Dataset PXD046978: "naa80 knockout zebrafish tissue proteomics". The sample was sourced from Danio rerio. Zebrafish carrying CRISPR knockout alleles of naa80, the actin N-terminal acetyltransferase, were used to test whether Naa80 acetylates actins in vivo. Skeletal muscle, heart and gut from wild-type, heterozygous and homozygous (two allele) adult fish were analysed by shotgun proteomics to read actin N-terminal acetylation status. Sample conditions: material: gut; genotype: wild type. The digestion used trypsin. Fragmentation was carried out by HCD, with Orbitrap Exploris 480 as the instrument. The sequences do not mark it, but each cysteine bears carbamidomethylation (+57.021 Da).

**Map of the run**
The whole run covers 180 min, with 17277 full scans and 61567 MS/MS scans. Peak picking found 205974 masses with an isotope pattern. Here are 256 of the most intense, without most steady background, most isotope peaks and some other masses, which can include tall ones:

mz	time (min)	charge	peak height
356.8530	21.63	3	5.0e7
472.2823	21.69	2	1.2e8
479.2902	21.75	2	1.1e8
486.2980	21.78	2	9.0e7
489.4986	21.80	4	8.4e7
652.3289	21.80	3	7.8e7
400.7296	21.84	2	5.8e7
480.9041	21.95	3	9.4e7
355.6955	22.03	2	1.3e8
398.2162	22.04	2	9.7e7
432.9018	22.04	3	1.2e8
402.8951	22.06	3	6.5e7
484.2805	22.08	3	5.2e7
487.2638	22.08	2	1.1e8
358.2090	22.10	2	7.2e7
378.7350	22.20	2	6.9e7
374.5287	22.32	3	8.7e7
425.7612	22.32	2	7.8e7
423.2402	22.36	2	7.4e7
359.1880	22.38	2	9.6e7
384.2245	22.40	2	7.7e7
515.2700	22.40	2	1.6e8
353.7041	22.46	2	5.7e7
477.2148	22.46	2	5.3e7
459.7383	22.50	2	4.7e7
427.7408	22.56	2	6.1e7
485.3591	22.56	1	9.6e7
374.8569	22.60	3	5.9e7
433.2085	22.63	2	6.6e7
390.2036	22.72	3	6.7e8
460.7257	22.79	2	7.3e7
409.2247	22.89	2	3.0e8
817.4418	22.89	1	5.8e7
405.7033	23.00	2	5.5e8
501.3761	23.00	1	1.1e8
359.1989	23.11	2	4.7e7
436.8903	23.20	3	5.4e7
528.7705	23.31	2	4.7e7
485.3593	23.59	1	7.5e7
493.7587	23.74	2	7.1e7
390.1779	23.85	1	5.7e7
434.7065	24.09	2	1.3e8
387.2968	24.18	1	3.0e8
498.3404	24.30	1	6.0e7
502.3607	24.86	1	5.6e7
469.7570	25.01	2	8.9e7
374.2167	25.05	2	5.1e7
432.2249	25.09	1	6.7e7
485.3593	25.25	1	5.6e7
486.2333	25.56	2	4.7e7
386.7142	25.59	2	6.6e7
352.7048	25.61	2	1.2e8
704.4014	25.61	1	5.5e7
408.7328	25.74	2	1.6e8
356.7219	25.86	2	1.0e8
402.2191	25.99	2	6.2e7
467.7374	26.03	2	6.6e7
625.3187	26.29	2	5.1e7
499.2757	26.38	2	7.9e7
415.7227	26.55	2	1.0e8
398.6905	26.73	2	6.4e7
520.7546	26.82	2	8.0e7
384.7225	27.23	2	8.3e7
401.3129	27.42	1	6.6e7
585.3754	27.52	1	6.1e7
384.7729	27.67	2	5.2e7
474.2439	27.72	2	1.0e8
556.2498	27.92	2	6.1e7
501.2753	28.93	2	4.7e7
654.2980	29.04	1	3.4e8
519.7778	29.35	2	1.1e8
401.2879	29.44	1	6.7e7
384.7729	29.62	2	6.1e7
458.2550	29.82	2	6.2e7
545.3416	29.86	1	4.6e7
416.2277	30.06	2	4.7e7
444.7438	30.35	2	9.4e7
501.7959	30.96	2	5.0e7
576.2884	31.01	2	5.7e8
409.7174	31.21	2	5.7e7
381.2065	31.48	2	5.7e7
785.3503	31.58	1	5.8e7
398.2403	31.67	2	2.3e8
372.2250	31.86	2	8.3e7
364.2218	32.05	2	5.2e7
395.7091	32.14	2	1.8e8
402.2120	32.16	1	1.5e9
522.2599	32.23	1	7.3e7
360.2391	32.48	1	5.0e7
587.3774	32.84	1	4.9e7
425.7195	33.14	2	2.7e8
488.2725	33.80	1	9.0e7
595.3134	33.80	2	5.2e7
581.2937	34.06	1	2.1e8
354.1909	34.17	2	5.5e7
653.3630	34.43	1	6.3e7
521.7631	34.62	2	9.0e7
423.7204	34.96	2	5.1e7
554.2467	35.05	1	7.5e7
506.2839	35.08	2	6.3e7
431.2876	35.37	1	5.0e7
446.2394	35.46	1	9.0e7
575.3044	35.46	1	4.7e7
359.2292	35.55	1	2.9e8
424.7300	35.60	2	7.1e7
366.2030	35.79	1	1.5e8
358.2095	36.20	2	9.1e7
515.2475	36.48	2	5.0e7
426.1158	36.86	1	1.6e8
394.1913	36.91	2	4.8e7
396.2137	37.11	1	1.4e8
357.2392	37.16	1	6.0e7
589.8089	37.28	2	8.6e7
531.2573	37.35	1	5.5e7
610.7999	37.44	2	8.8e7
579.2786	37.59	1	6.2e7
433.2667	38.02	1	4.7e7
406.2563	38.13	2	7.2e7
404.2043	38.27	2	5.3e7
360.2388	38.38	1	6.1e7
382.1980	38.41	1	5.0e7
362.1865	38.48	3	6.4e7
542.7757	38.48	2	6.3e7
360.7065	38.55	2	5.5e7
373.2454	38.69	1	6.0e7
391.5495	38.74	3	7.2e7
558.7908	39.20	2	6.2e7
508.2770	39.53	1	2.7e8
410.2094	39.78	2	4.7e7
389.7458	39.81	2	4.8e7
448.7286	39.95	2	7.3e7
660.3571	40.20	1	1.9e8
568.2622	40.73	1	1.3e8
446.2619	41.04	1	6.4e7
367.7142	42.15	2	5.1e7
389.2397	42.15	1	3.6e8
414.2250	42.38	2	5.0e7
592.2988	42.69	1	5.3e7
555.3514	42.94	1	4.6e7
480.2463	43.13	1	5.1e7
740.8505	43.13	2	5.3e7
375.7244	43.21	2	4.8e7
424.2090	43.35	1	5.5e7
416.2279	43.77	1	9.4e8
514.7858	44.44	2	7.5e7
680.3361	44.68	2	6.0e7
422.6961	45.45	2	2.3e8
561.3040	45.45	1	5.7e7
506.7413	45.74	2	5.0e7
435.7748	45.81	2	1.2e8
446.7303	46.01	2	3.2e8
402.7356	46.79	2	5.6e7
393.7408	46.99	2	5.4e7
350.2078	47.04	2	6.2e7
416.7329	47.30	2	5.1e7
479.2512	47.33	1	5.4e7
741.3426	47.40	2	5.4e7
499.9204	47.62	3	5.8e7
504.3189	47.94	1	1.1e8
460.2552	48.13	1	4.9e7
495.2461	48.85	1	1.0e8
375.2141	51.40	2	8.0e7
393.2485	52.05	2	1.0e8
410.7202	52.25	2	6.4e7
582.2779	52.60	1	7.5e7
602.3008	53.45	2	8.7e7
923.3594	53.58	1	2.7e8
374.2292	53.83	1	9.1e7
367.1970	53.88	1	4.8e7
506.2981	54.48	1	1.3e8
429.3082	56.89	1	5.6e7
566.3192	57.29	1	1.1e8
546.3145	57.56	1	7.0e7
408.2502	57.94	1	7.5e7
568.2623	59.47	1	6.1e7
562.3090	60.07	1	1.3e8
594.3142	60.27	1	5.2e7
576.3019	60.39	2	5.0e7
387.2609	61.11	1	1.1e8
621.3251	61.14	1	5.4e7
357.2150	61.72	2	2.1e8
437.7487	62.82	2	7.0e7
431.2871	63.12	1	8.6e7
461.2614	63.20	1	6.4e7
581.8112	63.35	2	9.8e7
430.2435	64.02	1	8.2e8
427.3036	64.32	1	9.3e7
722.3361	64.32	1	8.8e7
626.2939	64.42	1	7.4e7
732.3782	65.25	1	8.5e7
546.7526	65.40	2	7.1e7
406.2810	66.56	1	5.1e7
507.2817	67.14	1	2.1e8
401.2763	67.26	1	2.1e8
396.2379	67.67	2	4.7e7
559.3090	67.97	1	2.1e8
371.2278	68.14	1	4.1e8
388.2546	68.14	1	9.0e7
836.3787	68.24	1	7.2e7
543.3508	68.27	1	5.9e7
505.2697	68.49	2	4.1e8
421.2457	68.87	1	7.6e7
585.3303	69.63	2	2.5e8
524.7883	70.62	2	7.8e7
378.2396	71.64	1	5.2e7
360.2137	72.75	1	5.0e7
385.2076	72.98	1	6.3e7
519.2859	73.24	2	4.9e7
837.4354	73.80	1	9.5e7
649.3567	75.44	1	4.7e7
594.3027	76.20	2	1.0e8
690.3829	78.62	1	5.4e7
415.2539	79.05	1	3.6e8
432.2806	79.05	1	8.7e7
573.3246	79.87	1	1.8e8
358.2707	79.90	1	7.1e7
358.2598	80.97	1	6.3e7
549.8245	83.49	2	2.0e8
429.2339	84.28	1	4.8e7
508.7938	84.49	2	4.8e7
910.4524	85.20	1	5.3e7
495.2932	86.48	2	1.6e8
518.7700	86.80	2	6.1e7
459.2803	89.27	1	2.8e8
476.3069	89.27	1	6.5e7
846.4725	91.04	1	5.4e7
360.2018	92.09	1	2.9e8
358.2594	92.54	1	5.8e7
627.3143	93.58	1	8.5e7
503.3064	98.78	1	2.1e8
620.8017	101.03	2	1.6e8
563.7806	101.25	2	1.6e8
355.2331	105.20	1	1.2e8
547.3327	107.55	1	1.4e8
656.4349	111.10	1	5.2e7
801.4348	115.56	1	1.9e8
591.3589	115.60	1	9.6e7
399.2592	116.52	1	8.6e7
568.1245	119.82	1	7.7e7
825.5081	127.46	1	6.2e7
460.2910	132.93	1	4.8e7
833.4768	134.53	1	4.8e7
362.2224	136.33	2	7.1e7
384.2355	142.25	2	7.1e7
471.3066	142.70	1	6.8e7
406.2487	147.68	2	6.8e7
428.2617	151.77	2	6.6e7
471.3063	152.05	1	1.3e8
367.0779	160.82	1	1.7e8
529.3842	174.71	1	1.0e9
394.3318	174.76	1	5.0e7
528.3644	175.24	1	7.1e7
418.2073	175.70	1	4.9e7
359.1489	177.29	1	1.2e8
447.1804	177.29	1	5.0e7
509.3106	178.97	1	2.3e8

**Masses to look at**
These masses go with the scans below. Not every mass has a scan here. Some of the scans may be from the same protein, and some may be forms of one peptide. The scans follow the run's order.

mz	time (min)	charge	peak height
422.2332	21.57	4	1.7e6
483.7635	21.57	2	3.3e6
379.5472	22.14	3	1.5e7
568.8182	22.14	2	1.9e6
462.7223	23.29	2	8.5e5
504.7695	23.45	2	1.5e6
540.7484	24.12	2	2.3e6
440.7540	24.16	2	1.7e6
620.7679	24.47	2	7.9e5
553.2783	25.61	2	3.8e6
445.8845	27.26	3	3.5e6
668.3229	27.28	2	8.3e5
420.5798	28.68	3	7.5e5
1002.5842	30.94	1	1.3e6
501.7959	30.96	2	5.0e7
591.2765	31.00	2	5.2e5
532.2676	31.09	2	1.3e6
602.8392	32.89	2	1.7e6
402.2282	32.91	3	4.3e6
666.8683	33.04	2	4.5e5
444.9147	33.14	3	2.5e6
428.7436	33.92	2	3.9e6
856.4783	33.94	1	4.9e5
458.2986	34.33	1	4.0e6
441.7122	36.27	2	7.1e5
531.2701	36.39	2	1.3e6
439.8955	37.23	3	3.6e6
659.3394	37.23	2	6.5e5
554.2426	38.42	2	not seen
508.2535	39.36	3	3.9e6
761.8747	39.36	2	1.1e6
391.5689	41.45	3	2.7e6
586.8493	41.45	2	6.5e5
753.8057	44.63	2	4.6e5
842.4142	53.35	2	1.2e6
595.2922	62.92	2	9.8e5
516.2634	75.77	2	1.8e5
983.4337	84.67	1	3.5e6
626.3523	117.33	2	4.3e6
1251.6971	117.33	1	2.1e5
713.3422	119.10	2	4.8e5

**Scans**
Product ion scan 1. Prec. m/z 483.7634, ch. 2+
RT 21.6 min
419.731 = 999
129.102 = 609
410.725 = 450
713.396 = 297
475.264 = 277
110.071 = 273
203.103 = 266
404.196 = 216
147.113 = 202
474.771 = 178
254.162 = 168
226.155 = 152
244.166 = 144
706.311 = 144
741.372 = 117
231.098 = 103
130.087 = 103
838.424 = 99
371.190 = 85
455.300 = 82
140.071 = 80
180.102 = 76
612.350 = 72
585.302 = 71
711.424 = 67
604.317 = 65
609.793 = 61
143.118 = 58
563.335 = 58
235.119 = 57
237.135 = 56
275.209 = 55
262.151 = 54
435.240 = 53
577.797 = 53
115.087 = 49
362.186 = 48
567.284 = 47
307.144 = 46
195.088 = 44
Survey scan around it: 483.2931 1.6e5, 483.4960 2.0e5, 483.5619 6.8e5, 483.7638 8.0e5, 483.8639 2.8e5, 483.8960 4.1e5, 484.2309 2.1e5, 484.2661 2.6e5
Peptide: KPHTVPCK
Confidence: very strong, 99%
Marked peaks: 110.071 is H immonium; 129.102 is y1-H2O+; 130.087 is y1-NH3+; 147.113 is y1+; 226.155 is b2+; 307.144 is y2+; 362.186 is y6-H2O++; 371.190 is y6++; 404.196 is y3+; 563.335 is b5+; 604.317 is y5+; 741.372 is y6+; 838.424 is y7+

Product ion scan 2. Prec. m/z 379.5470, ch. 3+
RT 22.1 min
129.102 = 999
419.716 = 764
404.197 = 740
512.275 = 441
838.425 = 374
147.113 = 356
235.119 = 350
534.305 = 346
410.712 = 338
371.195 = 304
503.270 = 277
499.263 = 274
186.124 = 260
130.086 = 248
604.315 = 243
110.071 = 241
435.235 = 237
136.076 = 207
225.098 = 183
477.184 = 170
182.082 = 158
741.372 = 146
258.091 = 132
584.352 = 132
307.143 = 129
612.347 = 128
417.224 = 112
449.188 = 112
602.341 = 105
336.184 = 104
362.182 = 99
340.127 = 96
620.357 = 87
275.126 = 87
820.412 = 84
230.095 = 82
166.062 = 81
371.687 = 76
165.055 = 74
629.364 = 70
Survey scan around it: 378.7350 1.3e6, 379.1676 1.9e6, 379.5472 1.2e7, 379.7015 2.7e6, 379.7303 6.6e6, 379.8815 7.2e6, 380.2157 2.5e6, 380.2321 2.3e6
Compared with scan 1, this peptide measures about 170.11 Da heavier. Recurring here: scan 1's y1+, y2+, y3+, y5+, y6+ and y7+.
Peptide: IGKPHTVPCK
Confidence: very strong, 99%
Marked peaks: 110.071 is H immonium; 129.102 is y1-H2O+; 130.086 is y1-NH3+; 147.113 is y1+; 186.124 is int. GK; 230.095 is int. PC-CO; 235.119 is int. PH; 258.091 is int. PC; 307.143 is y2+; 362.182 is y6-H2O++; 404.197 is y3+; 410.712 is y7-H2O++; 419.716 is y7++; 435.235 is int. PHTV; 503.270 is y4+; 512.275 is y9++; 604.315 is y5+; 741.372 is y6+; 820.412 is y7-H2O+; 838.425 is y7+

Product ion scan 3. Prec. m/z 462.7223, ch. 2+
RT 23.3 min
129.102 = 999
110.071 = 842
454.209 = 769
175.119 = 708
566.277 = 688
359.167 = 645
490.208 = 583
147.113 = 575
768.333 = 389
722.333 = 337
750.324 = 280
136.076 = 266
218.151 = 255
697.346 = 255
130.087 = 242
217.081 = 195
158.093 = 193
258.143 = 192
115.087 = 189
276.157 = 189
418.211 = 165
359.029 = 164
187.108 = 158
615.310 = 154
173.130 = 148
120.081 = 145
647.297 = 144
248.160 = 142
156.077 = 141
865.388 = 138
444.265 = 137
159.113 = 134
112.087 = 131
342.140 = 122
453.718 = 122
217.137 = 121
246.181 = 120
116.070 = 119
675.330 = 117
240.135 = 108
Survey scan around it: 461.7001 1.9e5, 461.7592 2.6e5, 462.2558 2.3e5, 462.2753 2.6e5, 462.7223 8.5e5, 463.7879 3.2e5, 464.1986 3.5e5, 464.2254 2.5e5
Peptide: RSDMPYR
Confidence: strong, 95%
Marked peaks: 112.087 is R-NH3 immonium; 136.076 is Y immonium; 158.093 is y1-NH3+; 175.119 is y1+; 342.140 is b3-NH3+; 359.167 is b3+; 418.211 is y3-NH3+; 453.718 is prec-H2O++; 454.209 is prec-NH3++; 490.208 is b4+; 566.277 is y4+; 722.333 is a6+; 750.324 is b6+; 768.333 is y6+

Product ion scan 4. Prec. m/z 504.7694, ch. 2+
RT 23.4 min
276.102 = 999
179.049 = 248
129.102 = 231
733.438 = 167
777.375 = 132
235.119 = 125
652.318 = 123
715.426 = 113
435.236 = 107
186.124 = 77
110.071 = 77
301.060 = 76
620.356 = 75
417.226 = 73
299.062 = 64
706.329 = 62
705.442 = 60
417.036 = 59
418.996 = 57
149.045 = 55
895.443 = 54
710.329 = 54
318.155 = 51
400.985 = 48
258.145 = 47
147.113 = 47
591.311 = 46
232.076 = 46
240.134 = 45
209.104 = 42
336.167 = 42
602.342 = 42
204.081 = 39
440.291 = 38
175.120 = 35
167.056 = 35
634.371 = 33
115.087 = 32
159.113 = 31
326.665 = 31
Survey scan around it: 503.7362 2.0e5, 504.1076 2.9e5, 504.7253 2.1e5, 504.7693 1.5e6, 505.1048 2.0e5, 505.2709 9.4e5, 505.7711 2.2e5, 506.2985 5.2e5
Compared with scan 2, this peptide measures about 128.09 Da lighter. Shifted by that mass: scan 2's y2+ to 179.049 (y1+ here), y3+ to 276.102 (y2+ here), y7+ to 710.329 (y6+ here).
Peptide: IGKPHTVPC
Confidence: very strong, 99%
Marked peaks: 110.071 is H immonium; 179.049 is y1+; 186.124 is int. GK; 235.119 is int. PH; 276.102 is y2+; 318.155 is int. PHT-H2O; 336.167 is int. PHT; 435.236 is int. PHTV; 634.371 is b6+; 705.442 is a7+; 710.329 is y6+; 715.426 is b7-H2O+; 733.438 is b7+; 895.443 is y8+

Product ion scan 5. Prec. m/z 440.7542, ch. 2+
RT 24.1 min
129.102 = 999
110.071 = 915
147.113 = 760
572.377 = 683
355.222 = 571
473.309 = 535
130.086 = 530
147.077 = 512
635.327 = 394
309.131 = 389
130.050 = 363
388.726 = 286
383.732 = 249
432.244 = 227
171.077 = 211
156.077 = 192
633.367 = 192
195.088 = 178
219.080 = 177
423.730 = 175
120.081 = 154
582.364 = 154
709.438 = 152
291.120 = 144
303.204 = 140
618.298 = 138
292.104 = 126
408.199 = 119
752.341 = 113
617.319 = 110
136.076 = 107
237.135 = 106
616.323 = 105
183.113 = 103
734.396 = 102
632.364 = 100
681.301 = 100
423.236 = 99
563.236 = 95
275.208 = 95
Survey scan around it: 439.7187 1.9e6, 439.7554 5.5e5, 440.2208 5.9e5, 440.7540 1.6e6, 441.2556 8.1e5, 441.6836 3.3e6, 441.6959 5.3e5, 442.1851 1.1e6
Peptide: NGHVGLGVK
Confidence: very strong, 99%
Marked peaks: 110.071 is H immonium; 129.102 is y1-H2O+; 130.086 is y1-NH3+; 147.113 is y1+; 195.088 is int. GH; 237.135 is int. HV; 291.120 is b3-H2O+; 292.104 is b3-NH3+; 303.204 is y3+; 309.131 is b3+; 355.222 is y7++; 383.732 is y8++; 408.199 is b4+; 432.244 is prec-NH3++; 473.309 is y5+; 572.377 is y6+; 617.319 is b7-H2O+; 618.298 is b7-NH3+; 635.327 is b7+; 709.438 is y7+; 734.396 is b8+

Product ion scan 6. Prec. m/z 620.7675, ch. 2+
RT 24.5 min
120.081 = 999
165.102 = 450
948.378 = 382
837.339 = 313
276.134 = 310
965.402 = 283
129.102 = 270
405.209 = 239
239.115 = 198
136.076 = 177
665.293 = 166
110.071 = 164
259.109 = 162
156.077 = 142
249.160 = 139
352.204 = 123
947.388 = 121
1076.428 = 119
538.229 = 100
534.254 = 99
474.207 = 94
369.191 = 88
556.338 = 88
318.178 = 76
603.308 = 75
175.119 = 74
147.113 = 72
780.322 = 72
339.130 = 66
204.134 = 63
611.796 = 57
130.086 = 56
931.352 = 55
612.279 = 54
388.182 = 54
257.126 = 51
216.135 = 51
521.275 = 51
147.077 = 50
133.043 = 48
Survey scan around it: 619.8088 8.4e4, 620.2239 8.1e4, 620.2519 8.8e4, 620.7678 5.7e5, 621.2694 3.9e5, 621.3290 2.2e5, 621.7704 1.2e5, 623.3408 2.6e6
Peptide: FQQGDMESNGK
Confidence: very strong, 99%
Marked peaks: 120.081 is F immonium; 129.102 is y1-H2O+; 130.086 is y1-NH3+; 147.113 is y1+; 204.134 is y2+; 257.126 is int. QQ; 259.109 is b2-NH3+; 276.134 is b2+; 318.178 is y3+; 388.182 is y4-NH3+; 405.209 is y4+; 534.254 is y5+; 538.229 is y10-H2O++; 665.293 is y6+; 780.322 is y7+; 837.339 is y8+; 947.388 is y9-H2O+; 948.378 is y9-NH3+; 965.402 is y9+

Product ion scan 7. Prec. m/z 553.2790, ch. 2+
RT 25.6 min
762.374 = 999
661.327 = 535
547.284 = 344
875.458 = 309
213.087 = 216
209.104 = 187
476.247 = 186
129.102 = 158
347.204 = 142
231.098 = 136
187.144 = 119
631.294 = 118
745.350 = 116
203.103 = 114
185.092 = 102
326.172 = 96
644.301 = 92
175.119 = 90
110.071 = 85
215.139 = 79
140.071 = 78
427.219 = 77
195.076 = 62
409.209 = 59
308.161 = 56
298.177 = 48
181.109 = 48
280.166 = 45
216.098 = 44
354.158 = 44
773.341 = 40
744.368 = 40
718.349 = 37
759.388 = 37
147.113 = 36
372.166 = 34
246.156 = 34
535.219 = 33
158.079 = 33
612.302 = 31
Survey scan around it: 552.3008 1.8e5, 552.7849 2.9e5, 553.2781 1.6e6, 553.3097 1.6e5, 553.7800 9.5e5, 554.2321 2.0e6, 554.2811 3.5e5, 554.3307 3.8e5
Peptide: ETITNAETAR
Confidence: very strong, 99%
Marked peaks: 175.119 is y1+; 187.144 is int. TI-CO; 203.103 is a2+; 213.087 is b2-H2O+; 215.139 is int. TI; 216.098 is int. TN; 231.098 is b2+; 246.156 is y2+; 326.172 is b3-H2O+; 347.204 is y3+; 427.219 is b4-H2O+; 476.247 is y4+; 547.284 is y5+; 612.302 is b6-H2O+; 644.301 is y6-NH3+; 661.327 is y6+; 744.368 is y7-H2O+; 745.350 is y7-NH3+; 762.374 is y7+; 875.458 is y8+

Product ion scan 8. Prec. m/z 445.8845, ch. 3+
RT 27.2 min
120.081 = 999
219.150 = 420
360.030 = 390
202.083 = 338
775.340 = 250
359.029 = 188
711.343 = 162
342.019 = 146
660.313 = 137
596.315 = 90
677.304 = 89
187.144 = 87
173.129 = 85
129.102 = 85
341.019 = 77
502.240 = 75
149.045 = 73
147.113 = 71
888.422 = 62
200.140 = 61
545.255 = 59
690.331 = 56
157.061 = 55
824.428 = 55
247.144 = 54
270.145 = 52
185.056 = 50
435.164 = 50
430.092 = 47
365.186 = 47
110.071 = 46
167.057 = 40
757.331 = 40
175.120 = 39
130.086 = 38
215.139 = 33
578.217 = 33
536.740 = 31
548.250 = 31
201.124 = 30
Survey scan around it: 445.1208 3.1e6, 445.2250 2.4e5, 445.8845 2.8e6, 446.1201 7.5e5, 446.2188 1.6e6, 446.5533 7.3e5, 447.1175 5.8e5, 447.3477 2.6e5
Peptide: FVSNIDGTHM[Oxidation]AK
Confidence: very strong, 99%
Marked peaks: 110.071 is H immonium; 120.081 is F immonium; 129.102 is y1-H2O+; 130.086 is y1-NH3+; 147.113 is y1+; 200.140 is y2-H2O+; 201.124 is y2-NH3+; 202.083 is int. SN; 219.150 is a2+; 247.144 is b2+; 365.186 is y3+; 502.240 is y4+; 536.740 is y10-NH3++; 545.255 is y10++; 596.315 is y6-CH4SO+; 660.313 is y6+; 711.343 is y7-CH4SO+; 757.331 is y7-H2O+; 775.340 is y7+; 824.428 is y8-CH4SO+; 888.422 is y8+

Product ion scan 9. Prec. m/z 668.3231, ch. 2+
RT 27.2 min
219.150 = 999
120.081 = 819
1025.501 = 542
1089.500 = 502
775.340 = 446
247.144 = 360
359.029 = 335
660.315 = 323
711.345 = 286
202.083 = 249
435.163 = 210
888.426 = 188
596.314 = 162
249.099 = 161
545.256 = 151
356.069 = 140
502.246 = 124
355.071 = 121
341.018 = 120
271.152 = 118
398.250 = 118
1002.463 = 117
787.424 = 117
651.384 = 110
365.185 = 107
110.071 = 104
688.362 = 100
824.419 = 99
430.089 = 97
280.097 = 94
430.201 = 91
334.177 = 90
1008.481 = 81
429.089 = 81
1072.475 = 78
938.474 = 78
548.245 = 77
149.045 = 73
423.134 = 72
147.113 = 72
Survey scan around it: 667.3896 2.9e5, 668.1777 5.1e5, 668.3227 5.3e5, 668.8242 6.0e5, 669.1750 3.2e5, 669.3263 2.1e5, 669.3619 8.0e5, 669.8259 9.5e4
Same neutral mass as scan 8, at another charge and at about the same time. Recurring here: scan 8's b2+, y1+, y3+, y4+, y6+, y7+, y8+ and y10++.
Peptide: FVSNIDGTHM[Oxidation]AK
Confidence: very strong, 99%
Marked peaks: 110.071 is H immonium; 120.081 is F immonium; 147.113 is y1+; 202.083 is int. SN; 219.150 is a2+; 247.144 is b2+; 334.177 is b3+; 365.185 is y3+; 502.246 is y4+; 545.256 is y10++; 596.314 is y6-CH4SO+; 660.315 is y6+; 711.345 is y7-CH4SO+; 775.340 is y7+; 888.426 is y8+; 938.474 is y9-CH4SO+; 1002.463 is y9+; 1025.501 is y10-CH4SO+; 1072.475 is y10-NH3+; 1089.500 is y10+

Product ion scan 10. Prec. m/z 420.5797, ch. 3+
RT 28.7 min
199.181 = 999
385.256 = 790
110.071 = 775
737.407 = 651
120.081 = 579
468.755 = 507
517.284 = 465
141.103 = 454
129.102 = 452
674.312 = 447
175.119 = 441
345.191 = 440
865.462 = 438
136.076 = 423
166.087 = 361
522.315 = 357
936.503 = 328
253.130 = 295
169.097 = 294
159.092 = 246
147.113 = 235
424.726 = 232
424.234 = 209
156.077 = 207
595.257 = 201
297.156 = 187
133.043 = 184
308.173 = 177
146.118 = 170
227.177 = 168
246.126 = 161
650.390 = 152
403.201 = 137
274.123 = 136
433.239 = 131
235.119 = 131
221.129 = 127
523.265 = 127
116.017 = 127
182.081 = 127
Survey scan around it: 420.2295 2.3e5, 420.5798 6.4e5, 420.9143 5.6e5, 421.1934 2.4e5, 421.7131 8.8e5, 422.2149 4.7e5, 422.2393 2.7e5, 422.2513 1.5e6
Peptide: LIPAQSQHPIR
Confidence: very strong, 99%
Marked peaks: 110.071 is H immonium; 141.103 is int. PA-CO; 169.097 is int. PA; 175.119 is y1+; 199.181 is a2+; 227.177 is b2+; 235.119 is int. HP; 297.156 is int. PAQ; 345.191 is y9+++; 385.256 is y3+; 424.234 is y7-H2O++; 424.726 is y7-NH3++; 433.239 is y7++; 468.755 is y8++; 517.284 is y9++; 522.315 is y4+; 737.407 is y6+; 865.462 is y7+; 936.503 is y8+

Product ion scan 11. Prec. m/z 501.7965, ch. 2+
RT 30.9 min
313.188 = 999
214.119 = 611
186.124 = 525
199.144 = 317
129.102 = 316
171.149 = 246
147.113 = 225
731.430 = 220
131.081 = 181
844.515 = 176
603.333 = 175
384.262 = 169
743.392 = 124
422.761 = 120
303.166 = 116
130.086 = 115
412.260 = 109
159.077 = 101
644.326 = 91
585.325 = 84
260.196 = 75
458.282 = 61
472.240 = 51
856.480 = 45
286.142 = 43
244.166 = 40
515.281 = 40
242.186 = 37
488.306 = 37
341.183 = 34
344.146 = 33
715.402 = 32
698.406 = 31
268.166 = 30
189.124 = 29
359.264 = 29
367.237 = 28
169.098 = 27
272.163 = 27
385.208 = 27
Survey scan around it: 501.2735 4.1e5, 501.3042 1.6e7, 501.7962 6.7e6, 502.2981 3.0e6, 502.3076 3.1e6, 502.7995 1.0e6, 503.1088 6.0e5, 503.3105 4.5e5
Peptide: SALKDEVLK
Confidence: very strong, 99%
Marked peaks: 129.102 is y1-H2O+; 130.086 is y1-NH3+; 131.081 is a2+; 147.113 is y1+; 159.077 is b2+; 242.186 is y2-H2O+; 244.166 is a3+; 260.196 is y2+; 272.163 is b3+; 344.146 is int. DEV; 359.264 is y3+; 422.761 is y7++; 458.282 is y8++; 472.240 is int. KDEV; 488.306 is y4+; 515.281 is b5+; 585.325 is y5-H2O+; 603.333 is y5+; 644.326 is b6+; 715.402 is a7+; 731.430 is y6+; 743.392 is b7+; 844.515 is y7+; 856.480 is b8+

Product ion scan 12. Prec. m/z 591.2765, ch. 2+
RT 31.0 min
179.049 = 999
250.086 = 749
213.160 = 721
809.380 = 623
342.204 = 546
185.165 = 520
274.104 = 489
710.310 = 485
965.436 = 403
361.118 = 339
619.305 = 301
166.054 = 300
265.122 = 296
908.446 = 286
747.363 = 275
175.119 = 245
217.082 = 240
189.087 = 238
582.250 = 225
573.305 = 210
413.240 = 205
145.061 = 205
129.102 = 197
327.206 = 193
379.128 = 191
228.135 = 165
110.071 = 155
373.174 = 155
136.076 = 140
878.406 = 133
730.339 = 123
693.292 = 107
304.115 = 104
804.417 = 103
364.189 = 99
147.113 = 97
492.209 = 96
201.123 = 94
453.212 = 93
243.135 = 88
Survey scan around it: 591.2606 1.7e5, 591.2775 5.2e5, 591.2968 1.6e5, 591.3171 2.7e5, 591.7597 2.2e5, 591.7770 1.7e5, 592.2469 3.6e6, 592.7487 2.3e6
Peptide: SGEVVQEYDR
Confidence: very strong, 99%
Marked peaks: 136.076 is Y immonium; 145.061 is b2+; 175.119 is y1+; 274.104 is b3+; 373.174 is b4+; 453.212 is y3+; 582.250 is y4+; 693.292 is y5-NH3+; 710.310 is y5+; 809.380 is y6+; 908.446 is y7+
Likely also present: SESMQSDLER, 2+, precursor 591.26. Ions: 217.082 is b2+; 304.115 is b3+; 619.305 is y5+; 747.363 is y6+; 878.406 is y7+; 965.436 is y8+

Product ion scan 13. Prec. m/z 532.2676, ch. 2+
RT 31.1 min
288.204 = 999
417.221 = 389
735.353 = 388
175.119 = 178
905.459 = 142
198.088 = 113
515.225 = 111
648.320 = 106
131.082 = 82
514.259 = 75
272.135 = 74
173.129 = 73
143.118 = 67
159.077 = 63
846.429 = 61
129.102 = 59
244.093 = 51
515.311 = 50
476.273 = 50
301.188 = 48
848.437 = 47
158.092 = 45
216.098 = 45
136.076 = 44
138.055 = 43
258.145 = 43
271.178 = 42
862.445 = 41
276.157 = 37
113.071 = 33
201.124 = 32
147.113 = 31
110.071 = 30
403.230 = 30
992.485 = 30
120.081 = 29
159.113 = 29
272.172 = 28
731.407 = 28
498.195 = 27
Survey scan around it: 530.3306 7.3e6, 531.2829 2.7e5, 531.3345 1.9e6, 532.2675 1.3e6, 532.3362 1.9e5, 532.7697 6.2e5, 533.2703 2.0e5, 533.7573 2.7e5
Peptide: ASGLSGDSLEK
Confidence: very strong, 99%
Marked peaks: 129.102 is y1-H2O+; 131.082 is a2+; 147.113 is y1+; 159.077 is b2+; 198.088 is b3-H2O+; 216.098 is b3+; 258.145 is y2-H2O+; 276.157 is y2+; 476.273 is y4+; 648.320 is y6+; 735.353 is y7+; 848.437 is y8+; 905.459 is y9+; 992.485 is y10+

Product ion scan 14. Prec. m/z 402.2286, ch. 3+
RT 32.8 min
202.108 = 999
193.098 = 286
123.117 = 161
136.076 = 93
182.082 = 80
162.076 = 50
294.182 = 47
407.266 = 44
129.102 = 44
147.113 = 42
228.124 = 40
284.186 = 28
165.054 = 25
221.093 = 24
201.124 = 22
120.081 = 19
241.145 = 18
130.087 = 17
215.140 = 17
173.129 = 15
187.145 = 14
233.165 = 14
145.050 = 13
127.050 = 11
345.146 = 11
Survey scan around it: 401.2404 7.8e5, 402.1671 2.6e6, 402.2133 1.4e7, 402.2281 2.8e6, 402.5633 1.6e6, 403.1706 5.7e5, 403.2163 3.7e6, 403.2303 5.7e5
Peptide: GNKPSNSIIFK
Confidence: moderate, 75%
Marked peaks: 120.081 is F immonium; 129.102 is y1-H2O+; 130.087 is y1-NH3+; 147.113 is y1+; 294.182 is y2+; 407.266 is y3+

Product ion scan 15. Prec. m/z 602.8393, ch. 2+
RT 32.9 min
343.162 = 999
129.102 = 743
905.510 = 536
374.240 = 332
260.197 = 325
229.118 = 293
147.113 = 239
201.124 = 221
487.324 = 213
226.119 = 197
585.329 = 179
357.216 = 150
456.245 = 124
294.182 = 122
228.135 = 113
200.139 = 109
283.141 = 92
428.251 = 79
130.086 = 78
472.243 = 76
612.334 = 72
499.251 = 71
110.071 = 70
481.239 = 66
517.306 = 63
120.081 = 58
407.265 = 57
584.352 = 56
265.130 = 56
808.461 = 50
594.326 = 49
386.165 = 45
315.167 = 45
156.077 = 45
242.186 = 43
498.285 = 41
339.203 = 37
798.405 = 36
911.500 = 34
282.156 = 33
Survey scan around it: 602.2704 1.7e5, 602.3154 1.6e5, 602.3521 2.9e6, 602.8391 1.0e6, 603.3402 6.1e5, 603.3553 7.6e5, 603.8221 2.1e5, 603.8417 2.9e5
Peptide: GNKPSNSIIFK
Confidence: very strong, 99%
Marked peaks: 120.081 is F immonium; 129.102 is y1-H2O+; 130.086 is y1-NH3+; 147.113 is y1+; 201.124 is int. SI; 282.156 is b3-H2O+; 283.141 is b3-NH3+; 294.182 is y2+; 315.167 is int. NSI; 343.162 is b7++; 386.165 is int. PSNS; 407.265 is y3+; 428.251 is int. NSII; 456.245 is b9++; 499.251 is int. PSNSI; 517.306 is y9++; 594.326 is prec-NH3++; 612.334 is int. PSNSII; 798.405 is b8+; 808.461 is y7+; 905.510 is y8+; 911.500 is b9+

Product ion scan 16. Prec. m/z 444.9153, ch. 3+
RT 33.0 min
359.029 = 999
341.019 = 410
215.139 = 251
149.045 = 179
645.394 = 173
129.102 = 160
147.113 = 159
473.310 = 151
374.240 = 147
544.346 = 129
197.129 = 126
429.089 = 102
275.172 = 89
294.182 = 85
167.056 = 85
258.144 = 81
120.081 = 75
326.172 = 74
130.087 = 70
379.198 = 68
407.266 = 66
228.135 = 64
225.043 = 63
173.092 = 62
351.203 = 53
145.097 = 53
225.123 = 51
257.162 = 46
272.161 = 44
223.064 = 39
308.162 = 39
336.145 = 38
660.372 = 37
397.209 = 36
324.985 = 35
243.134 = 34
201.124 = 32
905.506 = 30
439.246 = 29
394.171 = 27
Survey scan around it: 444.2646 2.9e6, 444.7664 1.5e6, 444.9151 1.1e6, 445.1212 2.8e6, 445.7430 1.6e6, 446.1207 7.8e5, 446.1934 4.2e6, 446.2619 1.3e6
Against scan 15, this peptide measures about 128.06 Da heavier. Recurring here: that scan's y1+, y2+, y3+ and y8+.
Peptide: QGNKPSNSIIFK
Confidence: strong, 85%
Marked peaks: 120.081 is F immonium; 129.102 is y1-H2O+; 130.087 is y1-NH3+; 147.113 is y1+; 294.182 is y2+; 407.266 is y3+; 439.246 is prec-NH3+++; 905.506 is y8+

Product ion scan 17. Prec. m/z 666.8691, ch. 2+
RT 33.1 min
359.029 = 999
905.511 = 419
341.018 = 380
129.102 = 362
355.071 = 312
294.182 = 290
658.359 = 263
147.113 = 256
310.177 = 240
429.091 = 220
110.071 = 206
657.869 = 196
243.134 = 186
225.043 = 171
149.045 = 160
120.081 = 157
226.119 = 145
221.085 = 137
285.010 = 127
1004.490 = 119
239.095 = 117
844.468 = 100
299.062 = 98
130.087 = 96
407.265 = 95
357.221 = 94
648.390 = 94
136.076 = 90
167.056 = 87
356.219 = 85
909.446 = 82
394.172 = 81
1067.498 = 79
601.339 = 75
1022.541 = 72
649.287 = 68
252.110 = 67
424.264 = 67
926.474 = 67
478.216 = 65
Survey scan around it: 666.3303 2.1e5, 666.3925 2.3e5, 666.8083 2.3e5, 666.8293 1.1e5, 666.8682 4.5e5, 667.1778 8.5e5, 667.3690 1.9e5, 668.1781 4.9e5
The same neutral mass as scan 16, in a different charge state and at about the same time. Shared peaks include that scan's y1+, y2+, y3+ and y8+.
Peptide: QGNKPSNSIIFK
Confidence: strong, 90%
Marked peaks: 120.081 is F immonium; 129.102 is y1-H2O+; 130.087 is y1-NH3+; 147.113 is y1+; 294.182 is y2+; 407.265 is y3+; 657.869 is prec-H2O++; 658.359 is prec-NH3++; 905.511 is y8+; 909.446 is b9-NH3+; 926.474 is b9+

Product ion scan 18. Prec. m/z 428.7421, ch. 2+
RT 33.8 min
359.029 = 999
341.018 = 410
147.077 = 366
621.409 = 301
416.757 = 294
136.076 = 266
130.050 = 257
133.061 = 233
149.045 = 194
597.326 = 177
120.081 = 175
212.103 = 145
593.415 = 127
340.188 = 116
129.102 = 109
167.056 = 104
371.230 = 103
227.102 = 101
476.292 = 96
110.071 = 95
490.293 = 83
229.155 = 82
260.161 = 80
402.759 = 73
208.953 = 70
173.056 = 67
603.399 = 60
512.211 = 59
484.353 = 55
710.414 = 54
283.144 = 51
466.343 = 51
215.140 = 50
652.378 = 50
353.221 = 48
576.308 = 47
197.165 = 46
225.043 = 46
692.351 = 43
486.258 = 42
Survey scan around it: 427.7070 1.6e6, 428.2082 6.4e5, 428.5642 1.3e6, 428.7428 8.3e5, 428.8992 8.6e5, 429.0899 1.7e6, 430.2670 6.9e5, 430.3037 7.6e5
Peptide: KIEPELQ
Confidence: strong, 90%
Marked peaks: 130.050 is y1-NH3+; 147.077 is y1+; 260.161 is y2+; 353.221 is b3-H2O+; 371.230 is b3+; 486.258 is y4+; 597.326 is b5+; 710.414 is b6+

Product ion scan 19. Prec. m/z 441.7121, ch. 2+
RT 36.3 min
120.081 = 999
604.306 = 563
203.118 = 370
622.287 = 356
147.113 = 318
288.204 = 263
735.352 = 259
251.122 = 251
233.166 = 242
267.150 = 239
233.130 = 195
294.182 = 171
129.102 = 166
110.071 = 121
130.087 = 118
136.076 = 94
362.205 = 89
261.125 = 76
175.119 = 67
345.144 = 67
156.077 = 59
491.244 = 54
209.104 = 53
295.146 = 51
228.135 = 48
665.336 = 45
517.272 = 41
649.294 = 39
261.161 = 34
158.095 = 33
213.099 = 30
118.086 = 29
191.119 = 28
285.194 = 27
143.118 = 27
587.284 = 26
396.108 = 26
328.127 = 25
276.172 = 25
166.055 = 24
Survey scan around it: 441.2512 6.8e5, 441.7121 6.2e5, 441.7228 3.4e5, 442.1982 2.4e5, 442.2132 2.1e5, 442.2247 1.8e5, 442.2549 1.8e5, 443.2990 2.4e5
Peptide: FMSNDLR
Confidence: very strong, 99%
Marked peaks: 120.081 is F immonium; 175.119 is y1+; 251.122 is a2+; 288.204 is y2+; 517.272 is y4+; 587.284 is y5-NH3+; 604.306 is y5+; 735.352 is y6+

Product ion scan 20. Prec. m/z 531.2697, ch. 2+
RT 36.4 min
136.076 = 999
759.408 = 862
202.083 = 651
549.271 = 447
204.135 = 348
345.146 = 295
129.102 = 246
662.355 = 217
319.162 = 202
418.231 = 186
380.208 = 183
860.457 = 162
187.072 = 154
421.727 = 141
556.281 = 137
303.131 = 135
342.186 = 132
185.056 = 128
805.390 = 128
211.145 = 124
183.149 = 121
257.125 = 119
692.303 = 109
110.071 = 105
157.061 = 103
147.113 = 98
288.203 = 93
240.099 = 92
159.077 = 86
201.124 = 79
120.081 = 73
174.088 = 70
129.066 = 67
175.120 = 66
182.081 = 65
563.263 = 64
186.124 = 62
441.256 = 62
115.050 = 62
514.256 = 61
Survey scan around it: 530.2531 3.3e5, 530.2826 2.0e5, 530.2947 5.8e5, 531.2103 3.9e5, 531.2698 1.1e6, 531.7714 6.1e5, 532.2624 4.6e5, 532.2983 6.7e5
Peptide: SNTPIMVDGK
Confidence: very strong, 99%
Marked peaks: 129.102 is y1-H2O+; 147.113 is y1+; 174.088 is a2+; 183.149 is int. PI-CO; 185.056 is b2-NH3+; 186.124 is y2-H2O+; 202.083 is b2+; 204.135 is y2+; 211.145 is int. PI; 303.131 is b3+; 319.162 is y3+; 342.186 is int. PIM; 380.208 is y7++; 418.231 is y4+; 421.727 is y8-H2O++; 441.256 is int. PIMV; 549.271 is y5+; 556.281 is int. PIMVD; 662.355 is y6+; 759.408 is y7+; 860.457 is y8+

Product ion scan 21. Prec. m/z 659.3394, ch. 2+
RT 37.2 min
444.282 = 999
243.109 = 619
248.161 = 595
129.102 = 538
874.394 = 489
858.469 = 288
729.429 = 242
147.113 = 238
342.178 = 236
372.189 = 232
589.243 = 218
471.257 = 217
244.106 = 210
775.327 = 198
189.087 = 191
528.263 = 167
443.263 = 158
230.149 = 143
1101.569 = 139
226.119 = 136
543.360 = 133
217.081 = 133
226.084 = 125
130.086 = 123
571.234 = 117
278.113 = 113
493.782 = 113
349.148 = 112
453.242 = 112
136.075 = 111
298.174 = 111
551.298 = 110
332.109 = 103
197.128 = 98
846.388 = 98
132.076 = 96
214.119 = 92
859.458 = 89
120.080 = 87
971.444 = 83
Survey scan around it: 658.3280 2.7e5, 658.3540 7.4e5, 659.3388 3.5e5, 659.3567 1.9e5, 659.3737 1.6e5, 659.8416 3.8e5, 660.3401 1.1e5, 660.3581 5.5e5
Peptide: SEDKEWVPVTK
Confidence: very strong, 99%
Marked peaks: 129.102 is y1-H2O+; 130.086 is y1-NH3+; 147.113 is y1+; 189.087 is a2+; 197.128 is int. VP; 217.081 is b2+; 230.149 is y2-H2O+; 248.161 is y2+; 298.174 is int. PVT; 332.109 is b3+; 444.282 is y4+; 493.782 is y8++; 551.298 is y9++; 571.234 is b5-H2O+; 589.243 is b5+; 729.429 is y6+; 775.327 is b6+; 858.469 is y7+; 874.394 is b7+; 971.444 is b8+

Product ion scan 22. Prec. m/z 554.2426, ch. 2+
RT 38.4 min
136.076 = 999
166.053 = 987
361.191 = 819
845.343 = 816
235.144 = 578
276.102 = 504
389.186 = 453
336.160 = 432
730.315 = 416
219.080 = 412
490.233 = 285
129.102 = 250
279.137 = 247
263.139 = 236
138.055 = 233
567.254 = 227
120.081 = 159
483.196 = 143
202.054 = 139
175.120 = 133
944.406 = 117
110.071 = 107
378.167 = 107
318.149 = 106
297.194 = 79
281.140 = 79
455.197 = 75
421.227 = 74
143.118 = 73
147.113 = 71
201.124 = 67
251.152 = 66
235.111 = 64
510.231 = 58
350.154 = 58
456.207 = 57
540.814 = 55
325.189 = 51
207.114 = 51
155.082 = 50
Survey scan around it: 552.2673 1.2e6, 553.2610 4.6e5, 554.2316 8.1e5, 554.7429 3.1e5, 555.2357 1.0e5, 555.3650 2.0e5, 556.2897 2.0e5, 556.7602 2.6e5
Peptide: YVDYGGYDR
Confidence: very strong, 99%
Marked peaks: 136.076 is Y immonium; 175.120 is y1+; 235.144 is a2+; 263.139 is b2+; 378.167 is b3+; 510.231 is y4+; 567.254 is y5+; 730.315 is y6+; 845.343 is y7+; 944.406 is y8+

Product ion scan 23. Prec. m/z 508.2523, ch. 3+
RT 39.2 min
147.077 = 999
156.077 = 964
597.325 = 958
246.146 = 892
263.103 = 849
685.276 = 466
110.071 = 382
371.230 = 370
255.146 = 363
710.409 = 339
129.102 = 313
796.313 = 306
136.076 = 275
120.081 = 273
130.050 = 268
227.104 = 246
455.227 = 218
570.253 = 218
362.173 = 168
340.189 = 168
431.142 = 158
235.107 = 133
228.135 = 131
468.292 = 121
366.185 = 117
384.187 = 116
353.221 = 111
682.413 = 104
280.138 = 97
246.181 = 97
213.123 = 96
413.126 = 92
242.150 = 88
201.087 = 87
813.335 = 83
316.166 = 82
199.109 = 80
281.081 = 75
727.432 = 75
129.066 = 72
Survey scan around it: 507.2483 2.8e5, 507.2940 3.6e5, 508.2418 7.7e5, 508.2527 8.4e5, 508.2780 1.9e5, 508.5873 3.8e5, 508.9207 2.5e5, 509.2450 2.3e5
Compared with scan 18, the neutral mass is about 666.27 Da heavier. Recurring here: scan 18's b3+, b5+ and b6+. Moved by the same mass: scan 18's y1+ to 813.335 (y7+ here).
Peptide: KIEPELQDDAEVH
Confidence: very strong, 99%
Marked peaks: 110.071 is H immonium; 156.077 is y1+; 199.109 is int. EP-CO; 201.087 is int. AE; 227.104 is int. EP; 242.150 is int. LQ; 255.146 is y2+; 340.189 is int. IEP; 353.221 is b3-H2O+; 371.230 is b3+; 384.187 is y3+; 431.142 is int. DDAE; 455.227 is y4+; 570.253 is y5+; 597.325 is b5+; 682.413 is a6+; 685.276 is y6+; 710.409 is b6+; 796.313 is y7-NH3+; 813.335 is y7+

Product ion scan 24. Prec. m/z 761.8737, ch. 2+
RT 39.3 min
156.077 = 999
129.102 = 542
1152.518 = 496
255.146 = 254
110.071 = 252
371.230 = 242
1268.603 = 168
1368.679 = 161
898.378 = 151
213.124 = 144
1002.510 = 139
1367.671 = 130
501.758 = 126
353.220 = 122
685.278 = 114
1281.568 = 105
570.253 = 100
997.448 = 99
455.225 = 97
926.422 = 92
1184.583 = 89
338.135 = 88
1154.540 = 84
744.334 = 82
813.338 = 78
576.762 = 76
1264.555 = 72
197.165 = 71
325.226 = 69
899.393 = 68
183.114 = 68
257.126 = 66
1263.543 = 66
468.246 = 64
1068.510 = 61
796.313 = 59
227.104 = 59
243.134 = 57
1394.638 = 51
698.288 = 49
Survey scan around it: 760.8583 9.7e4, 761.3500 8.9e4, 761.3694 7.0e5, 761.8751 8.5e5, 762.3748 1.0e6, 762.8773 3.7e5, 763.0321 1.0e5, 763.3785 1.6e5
Same neutral mass as scan 23, at another charge and at about the same time. The peaks in common include that scan's b3+, y1+, y2+, y4+, y5+, y6+ and y7+.
Peptide: KIEPELQDDAEVH
Confidence: very strong, 99%
Marked peaks: 110.071 is H immonium; 156.077 is y1+; 227.104 is int. EP; 243.134 is int. IE; 255.146 is y2+; 353.220 is b3-H2O+; 371.230 is b3+; 455.225 is y4+; 468.246 is b8-H2O++; 570.253 is y5+; 576.762 is y10++; 685.278 is y6+; 796.313 is y7-NH3+; 813.338 is y7+; 926.422 is y8+; 1152.518 is y10+; 1263.543 is y11-H2O+; 1264.555 is y11-H2O+ iso1; 1268.603 is b11+; 1281.568 is y11+; 1367.671 is b12+; 1368.679 is b12+ iso1; 1394.638 is y12+

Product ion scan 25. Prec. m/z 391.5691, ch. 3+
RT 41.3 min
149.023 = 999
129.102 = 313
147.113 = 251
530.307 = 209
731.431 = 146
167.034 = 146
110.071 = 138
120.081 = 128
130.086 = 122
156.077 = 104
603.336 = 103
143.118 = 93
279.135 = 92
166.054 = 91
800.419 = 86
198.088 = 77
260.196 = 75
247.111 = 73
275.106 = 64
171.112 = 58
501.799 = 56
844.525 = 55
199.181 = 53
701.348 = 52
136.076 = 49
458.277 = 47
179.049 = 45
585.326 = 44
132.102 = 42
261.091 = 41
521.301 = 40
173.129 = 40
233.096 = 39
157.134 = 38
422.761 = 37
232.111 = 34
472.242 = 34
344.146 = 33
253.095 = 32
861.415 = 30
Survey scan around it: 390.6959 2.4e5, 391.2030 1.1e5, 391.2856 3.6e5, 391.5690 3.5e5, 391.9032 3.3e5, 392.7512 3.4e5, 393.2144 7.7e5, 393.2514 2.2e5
Compared with scan 11, the neutral mass is about 170.11 Da heavier. The peaks in common include that scan's y1+, y2+, y5+, y6+, y7+, y7++ and y8++.
Peptide: LGSALKDEVLK
Confidence: very strong, 99%
Marked peaks: 129.102 is y1-H2O+; 130.086 is y1-NH3+; 143.118 is a2+; 147.113 is y1+; 171.112 is b2+; 260.196 is y2+; 344.146 is int. DEV; 422.761 is y7++; 458.277 is y8++; 472.242 is int. KDEV; 501.799 is y9++; 521.301 is y10-H2O++; 530.307 is y10++; 585.326 is y5-H2O+; 603.336 is y5+; 731.431 is y6+; 844.525 is y7+

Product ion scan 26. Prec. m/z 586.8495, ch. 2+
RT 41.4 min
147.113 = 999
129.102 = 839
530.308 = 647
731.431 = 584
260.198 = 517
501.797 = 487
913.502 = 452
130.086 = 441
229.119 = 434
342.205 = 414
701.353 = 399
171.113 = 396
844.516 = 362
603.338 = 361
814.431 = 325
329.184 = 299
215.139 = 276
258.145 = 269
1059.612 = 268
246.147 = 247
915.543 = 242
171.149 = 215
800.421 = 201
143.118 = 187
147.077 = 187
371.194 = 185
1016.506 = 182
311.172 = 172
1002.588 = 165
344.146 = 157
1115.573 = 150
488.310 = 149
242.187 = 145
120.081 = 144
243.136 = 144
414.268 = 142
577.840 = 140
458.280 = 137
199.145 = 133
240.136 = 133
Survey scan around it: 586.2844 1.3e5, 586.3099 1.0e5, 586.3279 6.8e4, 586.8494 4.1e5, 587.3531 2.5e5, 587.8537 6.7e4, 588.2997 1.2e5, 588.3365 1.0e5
Same neutral mass as scan 25, at another charge and at about the same time. Recurring here: that scan's y1+, y2+, y5+, y6+, y7+, y8++, y9++ and y10++.
Peptide: LGSALKDEVLK
Confidence: very strong, 99%
Marked peaks: 129.102 is y1-H2O+; 130.086 is y1-NH3+; 143.118 is a2+; 147.113 is y1+; 171.113 is b2+; 229.119 is int. EV; 240.136 is b3-H2O+; 242.187 is y2-H2O+; 258.145 is b3+; 260.198 is y2+; 311.172 is b4-H2O+; 329.184 is b4+; 342.205 is int. EVL; 344.146 is int. DEV; 458.280 is y8++; 488.310 is y4+; 501.797 is y9++; 530.308 is y10++; 577.840 is prec-H2O++; 603.338 is y5+; 731.431 is y6+; 814.431 is b8+; 844.516 is y7+; 913.502 is b9+; 1002.588 is y9+; 1059.612 is y10+

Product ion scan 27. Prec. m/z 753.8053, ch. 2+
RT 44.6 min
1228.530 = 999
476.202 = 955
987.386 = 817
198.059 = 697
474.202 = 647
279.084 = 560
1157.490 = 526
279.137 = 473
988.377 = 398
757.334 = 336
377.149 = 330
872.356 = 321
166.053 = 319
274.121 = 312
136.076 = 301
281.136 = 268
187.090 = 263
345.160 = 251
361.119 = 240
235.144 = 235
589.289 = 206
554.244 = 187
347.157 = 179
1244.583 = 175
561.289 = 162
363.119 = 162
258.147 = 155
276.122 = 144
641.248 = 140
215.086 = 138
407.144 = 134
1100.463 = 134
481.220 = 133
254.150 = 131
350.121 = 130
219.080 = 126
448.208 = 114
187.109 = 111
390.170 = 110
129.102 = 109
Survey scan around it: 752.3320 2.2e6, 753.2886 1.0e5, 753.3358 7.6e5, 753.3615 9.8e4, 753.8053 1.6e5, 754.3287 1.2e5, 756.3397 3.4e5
Peptide: MM[Oxidation]AGIDDCYTSAR
Confidence: weak, 55%
Other possibilities: M[Oxidation]MAGIDDCYTSAR [weak, 40%]
Marked peaks (top candidate): 136.076 is Y immonium; 215.086 is b2-CH4SO+; 279.084 is b2+; 350.121 is b3+; 407.144 is b4+; 757.334 is y6+; 872.356 is y7+; 987.386 is y8+; 1100.463 is y9+; 1157.490 is y10+; 1228.530 is y11+

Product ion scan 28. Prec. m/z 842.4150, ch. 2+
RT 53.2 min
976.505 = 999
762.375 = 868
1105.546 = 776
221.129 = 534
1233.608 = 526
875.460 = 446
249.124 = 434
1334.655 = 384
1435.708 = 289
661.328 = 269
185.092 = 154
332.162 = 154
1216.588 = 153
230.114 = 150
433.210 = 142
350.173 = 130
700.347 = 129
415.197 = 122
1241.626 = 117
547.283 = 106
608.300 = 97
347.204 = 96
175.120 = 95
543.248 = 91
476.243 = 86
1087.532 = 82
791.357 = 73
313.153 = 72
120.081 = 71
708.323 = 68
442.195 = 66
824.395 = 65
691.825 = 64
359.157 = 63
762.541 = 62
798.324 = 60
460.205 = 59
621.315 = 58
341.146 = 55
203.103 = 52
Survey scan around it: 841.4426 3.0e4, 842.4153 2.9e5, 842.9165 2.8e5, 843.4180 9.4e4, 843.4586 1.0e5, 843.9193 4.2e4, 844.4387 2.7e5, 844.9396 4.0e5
Against scan 7, the neutral mass is about 578.27 Da heavier. The peaks in common include scan 7's y1+, y3+, y4+, y5+, y6+, y7+ and y8+.
Peptide: TFTTQETITNAETAR
Confidence: very strong, 99%
Marked peaks: 120.081 is F immonium; 175.120 is y1+; 185.092 is int. TT-H2O; 203.103 is int. TT; 221.129 is a2+; 230.114 is int. TQ; 249.124 is b2+; 332.162 is b3-H2O+; 341.146 is int. TQE-H2O; 347.204 is y3+; 350.173 is b3+; 359.157 is int. TQE; 433.210 is b4-H2O+; 460.205 is int. TTQE; 476.243 is y4+; 547.283 is y5+; 608.300 is y11-H2O++; 661.328 is y6+; 708.323 is b6+; 762.375 is y7+; 791.357 is b7-H2O+; 875.460 is y8+; 976.505 is y9+; 1087.532 is y10-H2O+; 1105.546 is y10+; 1216.588 is y11-NH3+; 1233.608 is y11+; 1334.655 is y12+; 1435.708 is y13+

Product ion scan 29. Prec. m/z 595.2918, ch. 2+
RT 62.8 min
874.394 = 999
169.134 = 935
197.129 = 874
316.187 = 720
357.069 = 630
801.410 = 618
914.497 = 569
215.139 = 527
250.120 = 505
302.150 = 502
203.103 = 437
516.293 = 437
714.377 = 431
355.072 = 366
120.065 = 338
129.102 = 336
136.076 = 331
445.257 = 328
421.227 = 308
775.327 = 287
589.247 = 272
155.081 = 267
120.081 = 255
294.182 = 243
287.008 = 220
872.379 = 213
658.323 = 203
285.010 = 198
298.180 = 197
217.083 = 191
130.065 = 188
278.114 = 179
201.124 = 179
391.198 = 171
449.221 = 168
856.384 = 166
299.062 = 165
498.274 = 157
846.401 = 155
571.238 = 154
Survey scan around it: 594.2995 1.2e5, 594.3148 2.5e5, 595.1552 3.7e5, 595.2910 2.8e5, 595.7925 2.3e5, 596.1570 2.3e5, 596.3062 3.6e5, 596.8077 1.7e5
Compared with scan 21, this peptide measures about 128.10 Da lighter. The peaks in common include that scan's b2+, b5+, b6+ and b7+. Shifted by that mass: that scan's y2+ to 120.065 (y1+ here), y4+ to 316.187 (y3+ here).
Peptide: SEDKEWVPVT
Confidence: very strong, 99%
Marked peaks: 120.065 is y1+; 201.124 is y2-H2O+; 217.083 is b2+; 316.187 is y3+; 421.227 is y7-NH3++; 571.238 is b5-H2O+; 589.247 is b5+; 775.327 is b6+; 846.401 is a7+; 856.384 is b7-H2O+; 874.394 is b7+

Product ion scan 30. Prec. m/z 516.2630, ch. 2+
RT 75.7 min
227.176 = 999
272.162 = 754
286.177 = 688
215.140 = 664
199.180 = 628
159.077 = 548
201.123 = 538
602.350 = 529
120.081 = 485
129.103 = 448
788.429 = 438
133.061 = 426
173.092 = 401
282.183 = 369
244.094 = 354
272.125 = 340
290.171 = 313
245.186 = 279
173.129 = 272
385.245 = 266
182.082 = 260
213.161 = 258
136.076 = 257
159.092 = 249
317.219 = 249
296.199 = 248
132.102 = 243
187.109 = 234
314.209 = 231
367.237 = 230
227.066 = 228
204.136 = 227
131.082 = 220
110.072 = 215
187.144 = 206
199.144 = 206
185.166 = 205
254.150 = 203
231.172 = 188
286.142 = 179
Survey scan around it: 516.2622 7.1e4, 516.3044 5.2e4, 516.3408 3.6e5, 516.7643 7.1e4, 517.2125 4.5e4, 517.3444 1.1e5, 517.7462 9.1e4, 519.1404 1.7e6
Peptide: DQWGVELGK
Confidence: very strong, 99%
Marked peaks: 129.103 is y1-H2O+; 159.092 is W immonium; 187.109 is y2-NH3+; 204.136 is y2+; 227.066 is b2-NH3+; 244.094 is b2+; 317.219 is y3+; 602.350 is y6+; 788.429 is y7+

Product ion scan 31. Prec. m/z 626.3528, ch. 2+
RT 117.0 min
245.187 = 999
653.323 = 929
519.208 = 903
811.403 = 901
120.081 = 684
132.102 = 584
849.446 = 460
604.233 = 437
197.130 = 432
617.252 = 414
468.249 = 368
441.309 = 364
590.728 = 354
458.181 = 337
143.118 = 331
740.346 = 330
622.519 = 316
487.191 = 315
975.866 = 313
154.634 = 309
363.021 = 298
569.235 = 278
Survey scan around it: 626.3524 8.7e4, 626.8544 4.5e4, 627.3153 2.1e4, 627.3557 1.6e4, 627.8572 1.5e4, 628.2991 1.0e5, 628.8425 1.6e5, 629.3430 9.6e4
Peptide: SAPLEQNAPVIL
Confidence: strong, 85%
Marked peaks: 132.102 is y1+; 245.187 is y2+; 441.309 is y4+; 468.249 is int. PLEQ; 740.346 is b7+; 811.403 is b8+

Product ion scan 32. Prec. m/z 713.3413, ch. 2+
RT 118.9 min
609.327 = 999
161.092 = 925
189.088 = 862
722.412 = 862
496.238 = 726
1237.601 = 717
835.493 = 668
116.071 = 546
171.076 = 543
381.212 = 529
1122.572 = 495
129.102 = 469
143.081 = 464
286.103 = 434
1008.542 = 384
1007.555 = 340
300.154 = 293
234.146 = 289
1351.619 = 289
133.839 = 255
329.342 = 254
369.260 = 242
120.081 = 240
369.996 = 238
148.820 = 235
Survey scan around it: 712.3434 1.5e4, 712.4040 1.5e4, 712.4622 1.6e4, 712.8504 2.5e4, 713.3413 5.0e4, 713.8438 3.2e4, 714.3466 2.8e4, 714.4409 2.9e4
Peptide: STDDGDLLLDFSK
Confidence: very strong, 99%
Marked peaks: 120.081 is F immonium; 129.102 is y1-H2O+; 161.092 is a2+; 171.076 is b2-H2O+; 189.088 is b2+; 234.146 is y2+; 286.103 is b3-H2O+; 381.212 is y3+; 496.238 is y4+; 609.327 is y5+; 722.412 is y6+; 835.493 is y7+; 1007.555 is y9+; 1122.572 is y10+; 1237.601 is y11+

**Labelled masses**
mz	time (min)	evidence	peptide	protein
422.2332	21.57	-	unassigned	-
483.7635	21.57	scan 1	KPHTVPCK	rps2
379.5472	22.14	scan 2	IGKPHTVPCK	rps2
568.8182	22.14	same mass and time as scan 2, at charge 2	IGKPHTVPCK	rps2
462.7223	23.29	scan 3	RSDMPYR	naga
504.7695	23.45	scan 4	IGKPHTVPC	rps2
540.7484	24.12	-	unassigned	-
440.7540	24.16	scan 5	NGHVGLGVK	rps2
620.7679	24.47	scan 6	FQQGDMESNGK	gpia
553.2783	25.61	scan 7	ETITNAETAR	gpia
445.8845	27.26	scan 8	FVSNIDGTHM[Oxidation]AK	gpia
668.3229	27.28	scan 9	FVSNIDGTHM[Oxidation]AK	gpia
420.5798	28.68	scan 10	LIPAQSQHPIR	gpia
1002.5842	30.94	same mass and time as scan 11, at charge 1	SALKDEVLK	rps2
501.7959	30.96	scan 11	SALKDEVLK	rps2
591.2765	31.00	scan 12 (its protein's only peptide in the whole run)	SGEVVQEYDR	cdc40 (rests on one peptide)
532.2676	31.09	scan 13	ASGLSGDSLEK	gpia
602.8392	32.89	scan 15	GNKPSNSIIFK	gpia
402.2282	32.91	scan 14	GNKPSNSIIFK (uncertain)	gpia, if the peptide is right
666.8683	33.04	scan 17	QGNKPSNSIIFK	gpia
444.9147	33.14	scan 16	QGNKPSNSIIFK	gpia
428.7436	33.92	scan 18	KIEPELQ	gpia
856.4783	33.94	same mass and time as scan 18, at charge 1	KIEPELQ	gpia
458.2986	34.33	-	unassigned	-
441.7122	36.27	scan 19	FMSNDLR	naga
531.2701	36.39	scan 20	SNTPIMVDGK	a variant or close relative of gpia
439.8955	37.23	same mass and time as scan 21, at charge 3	SEDKEWVPVTK	rps2
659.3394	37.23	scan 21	SEDKEWVPVTK	rps2
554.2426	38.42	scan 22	YVDYGGYDR	akap1b
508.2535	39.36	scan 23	KIEPELQDDAEVH	gpia
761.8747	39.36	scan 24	KIEPELQDDAEVH	gpia
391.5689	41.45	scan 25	LGSALKDEVLK	rps2
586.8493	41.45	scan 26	LGSALKDEVLK	rps2
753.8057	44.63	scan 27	MM[Oxidation]AGIDDCYTSAR (site uncertain)	rps2
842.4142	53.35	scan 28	TFTTQETITNAETAR	gpia
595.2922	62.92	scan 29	SEDKEWVPVT	rps2
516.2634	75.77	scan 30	DQWGVELGK	gpia
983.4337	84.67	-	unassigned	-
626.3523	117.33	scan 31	SAPLEQNAPVIL	gpia
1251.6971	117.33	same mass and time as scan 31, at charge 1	SAPLEQNAPVIL	gpia
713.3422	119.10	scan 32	STDDGDLLLDFSK	gpia

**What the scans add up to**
- Scans 1, 2, 4, 5, 11, 21, 25, 26, 27 and 29: 9 peptides of Small ribosomal subunit protein uS5 (rps2, Q6NWC3). These scans cover residues 41-51, 84-94, 120-128, 160-169 and 201-213 of its 280 residues.
- Scans 3 and 19: 2 peptides of Alpha-galactosidase (naga, A0A0R4IJL2). These scans cover residues 282-288 and 345-351 of its 437 residues.
- Scans 6, 7, 8, 9, 10, 13, 15, 16, 17, 18, 20, 23, 24, 28, 30, 31 and 32: 14 peptides of Glucose-6-phosphate isomerase (gpia, A0A8M1PDD1) or of its close relatives. Scan 14 may belong here too.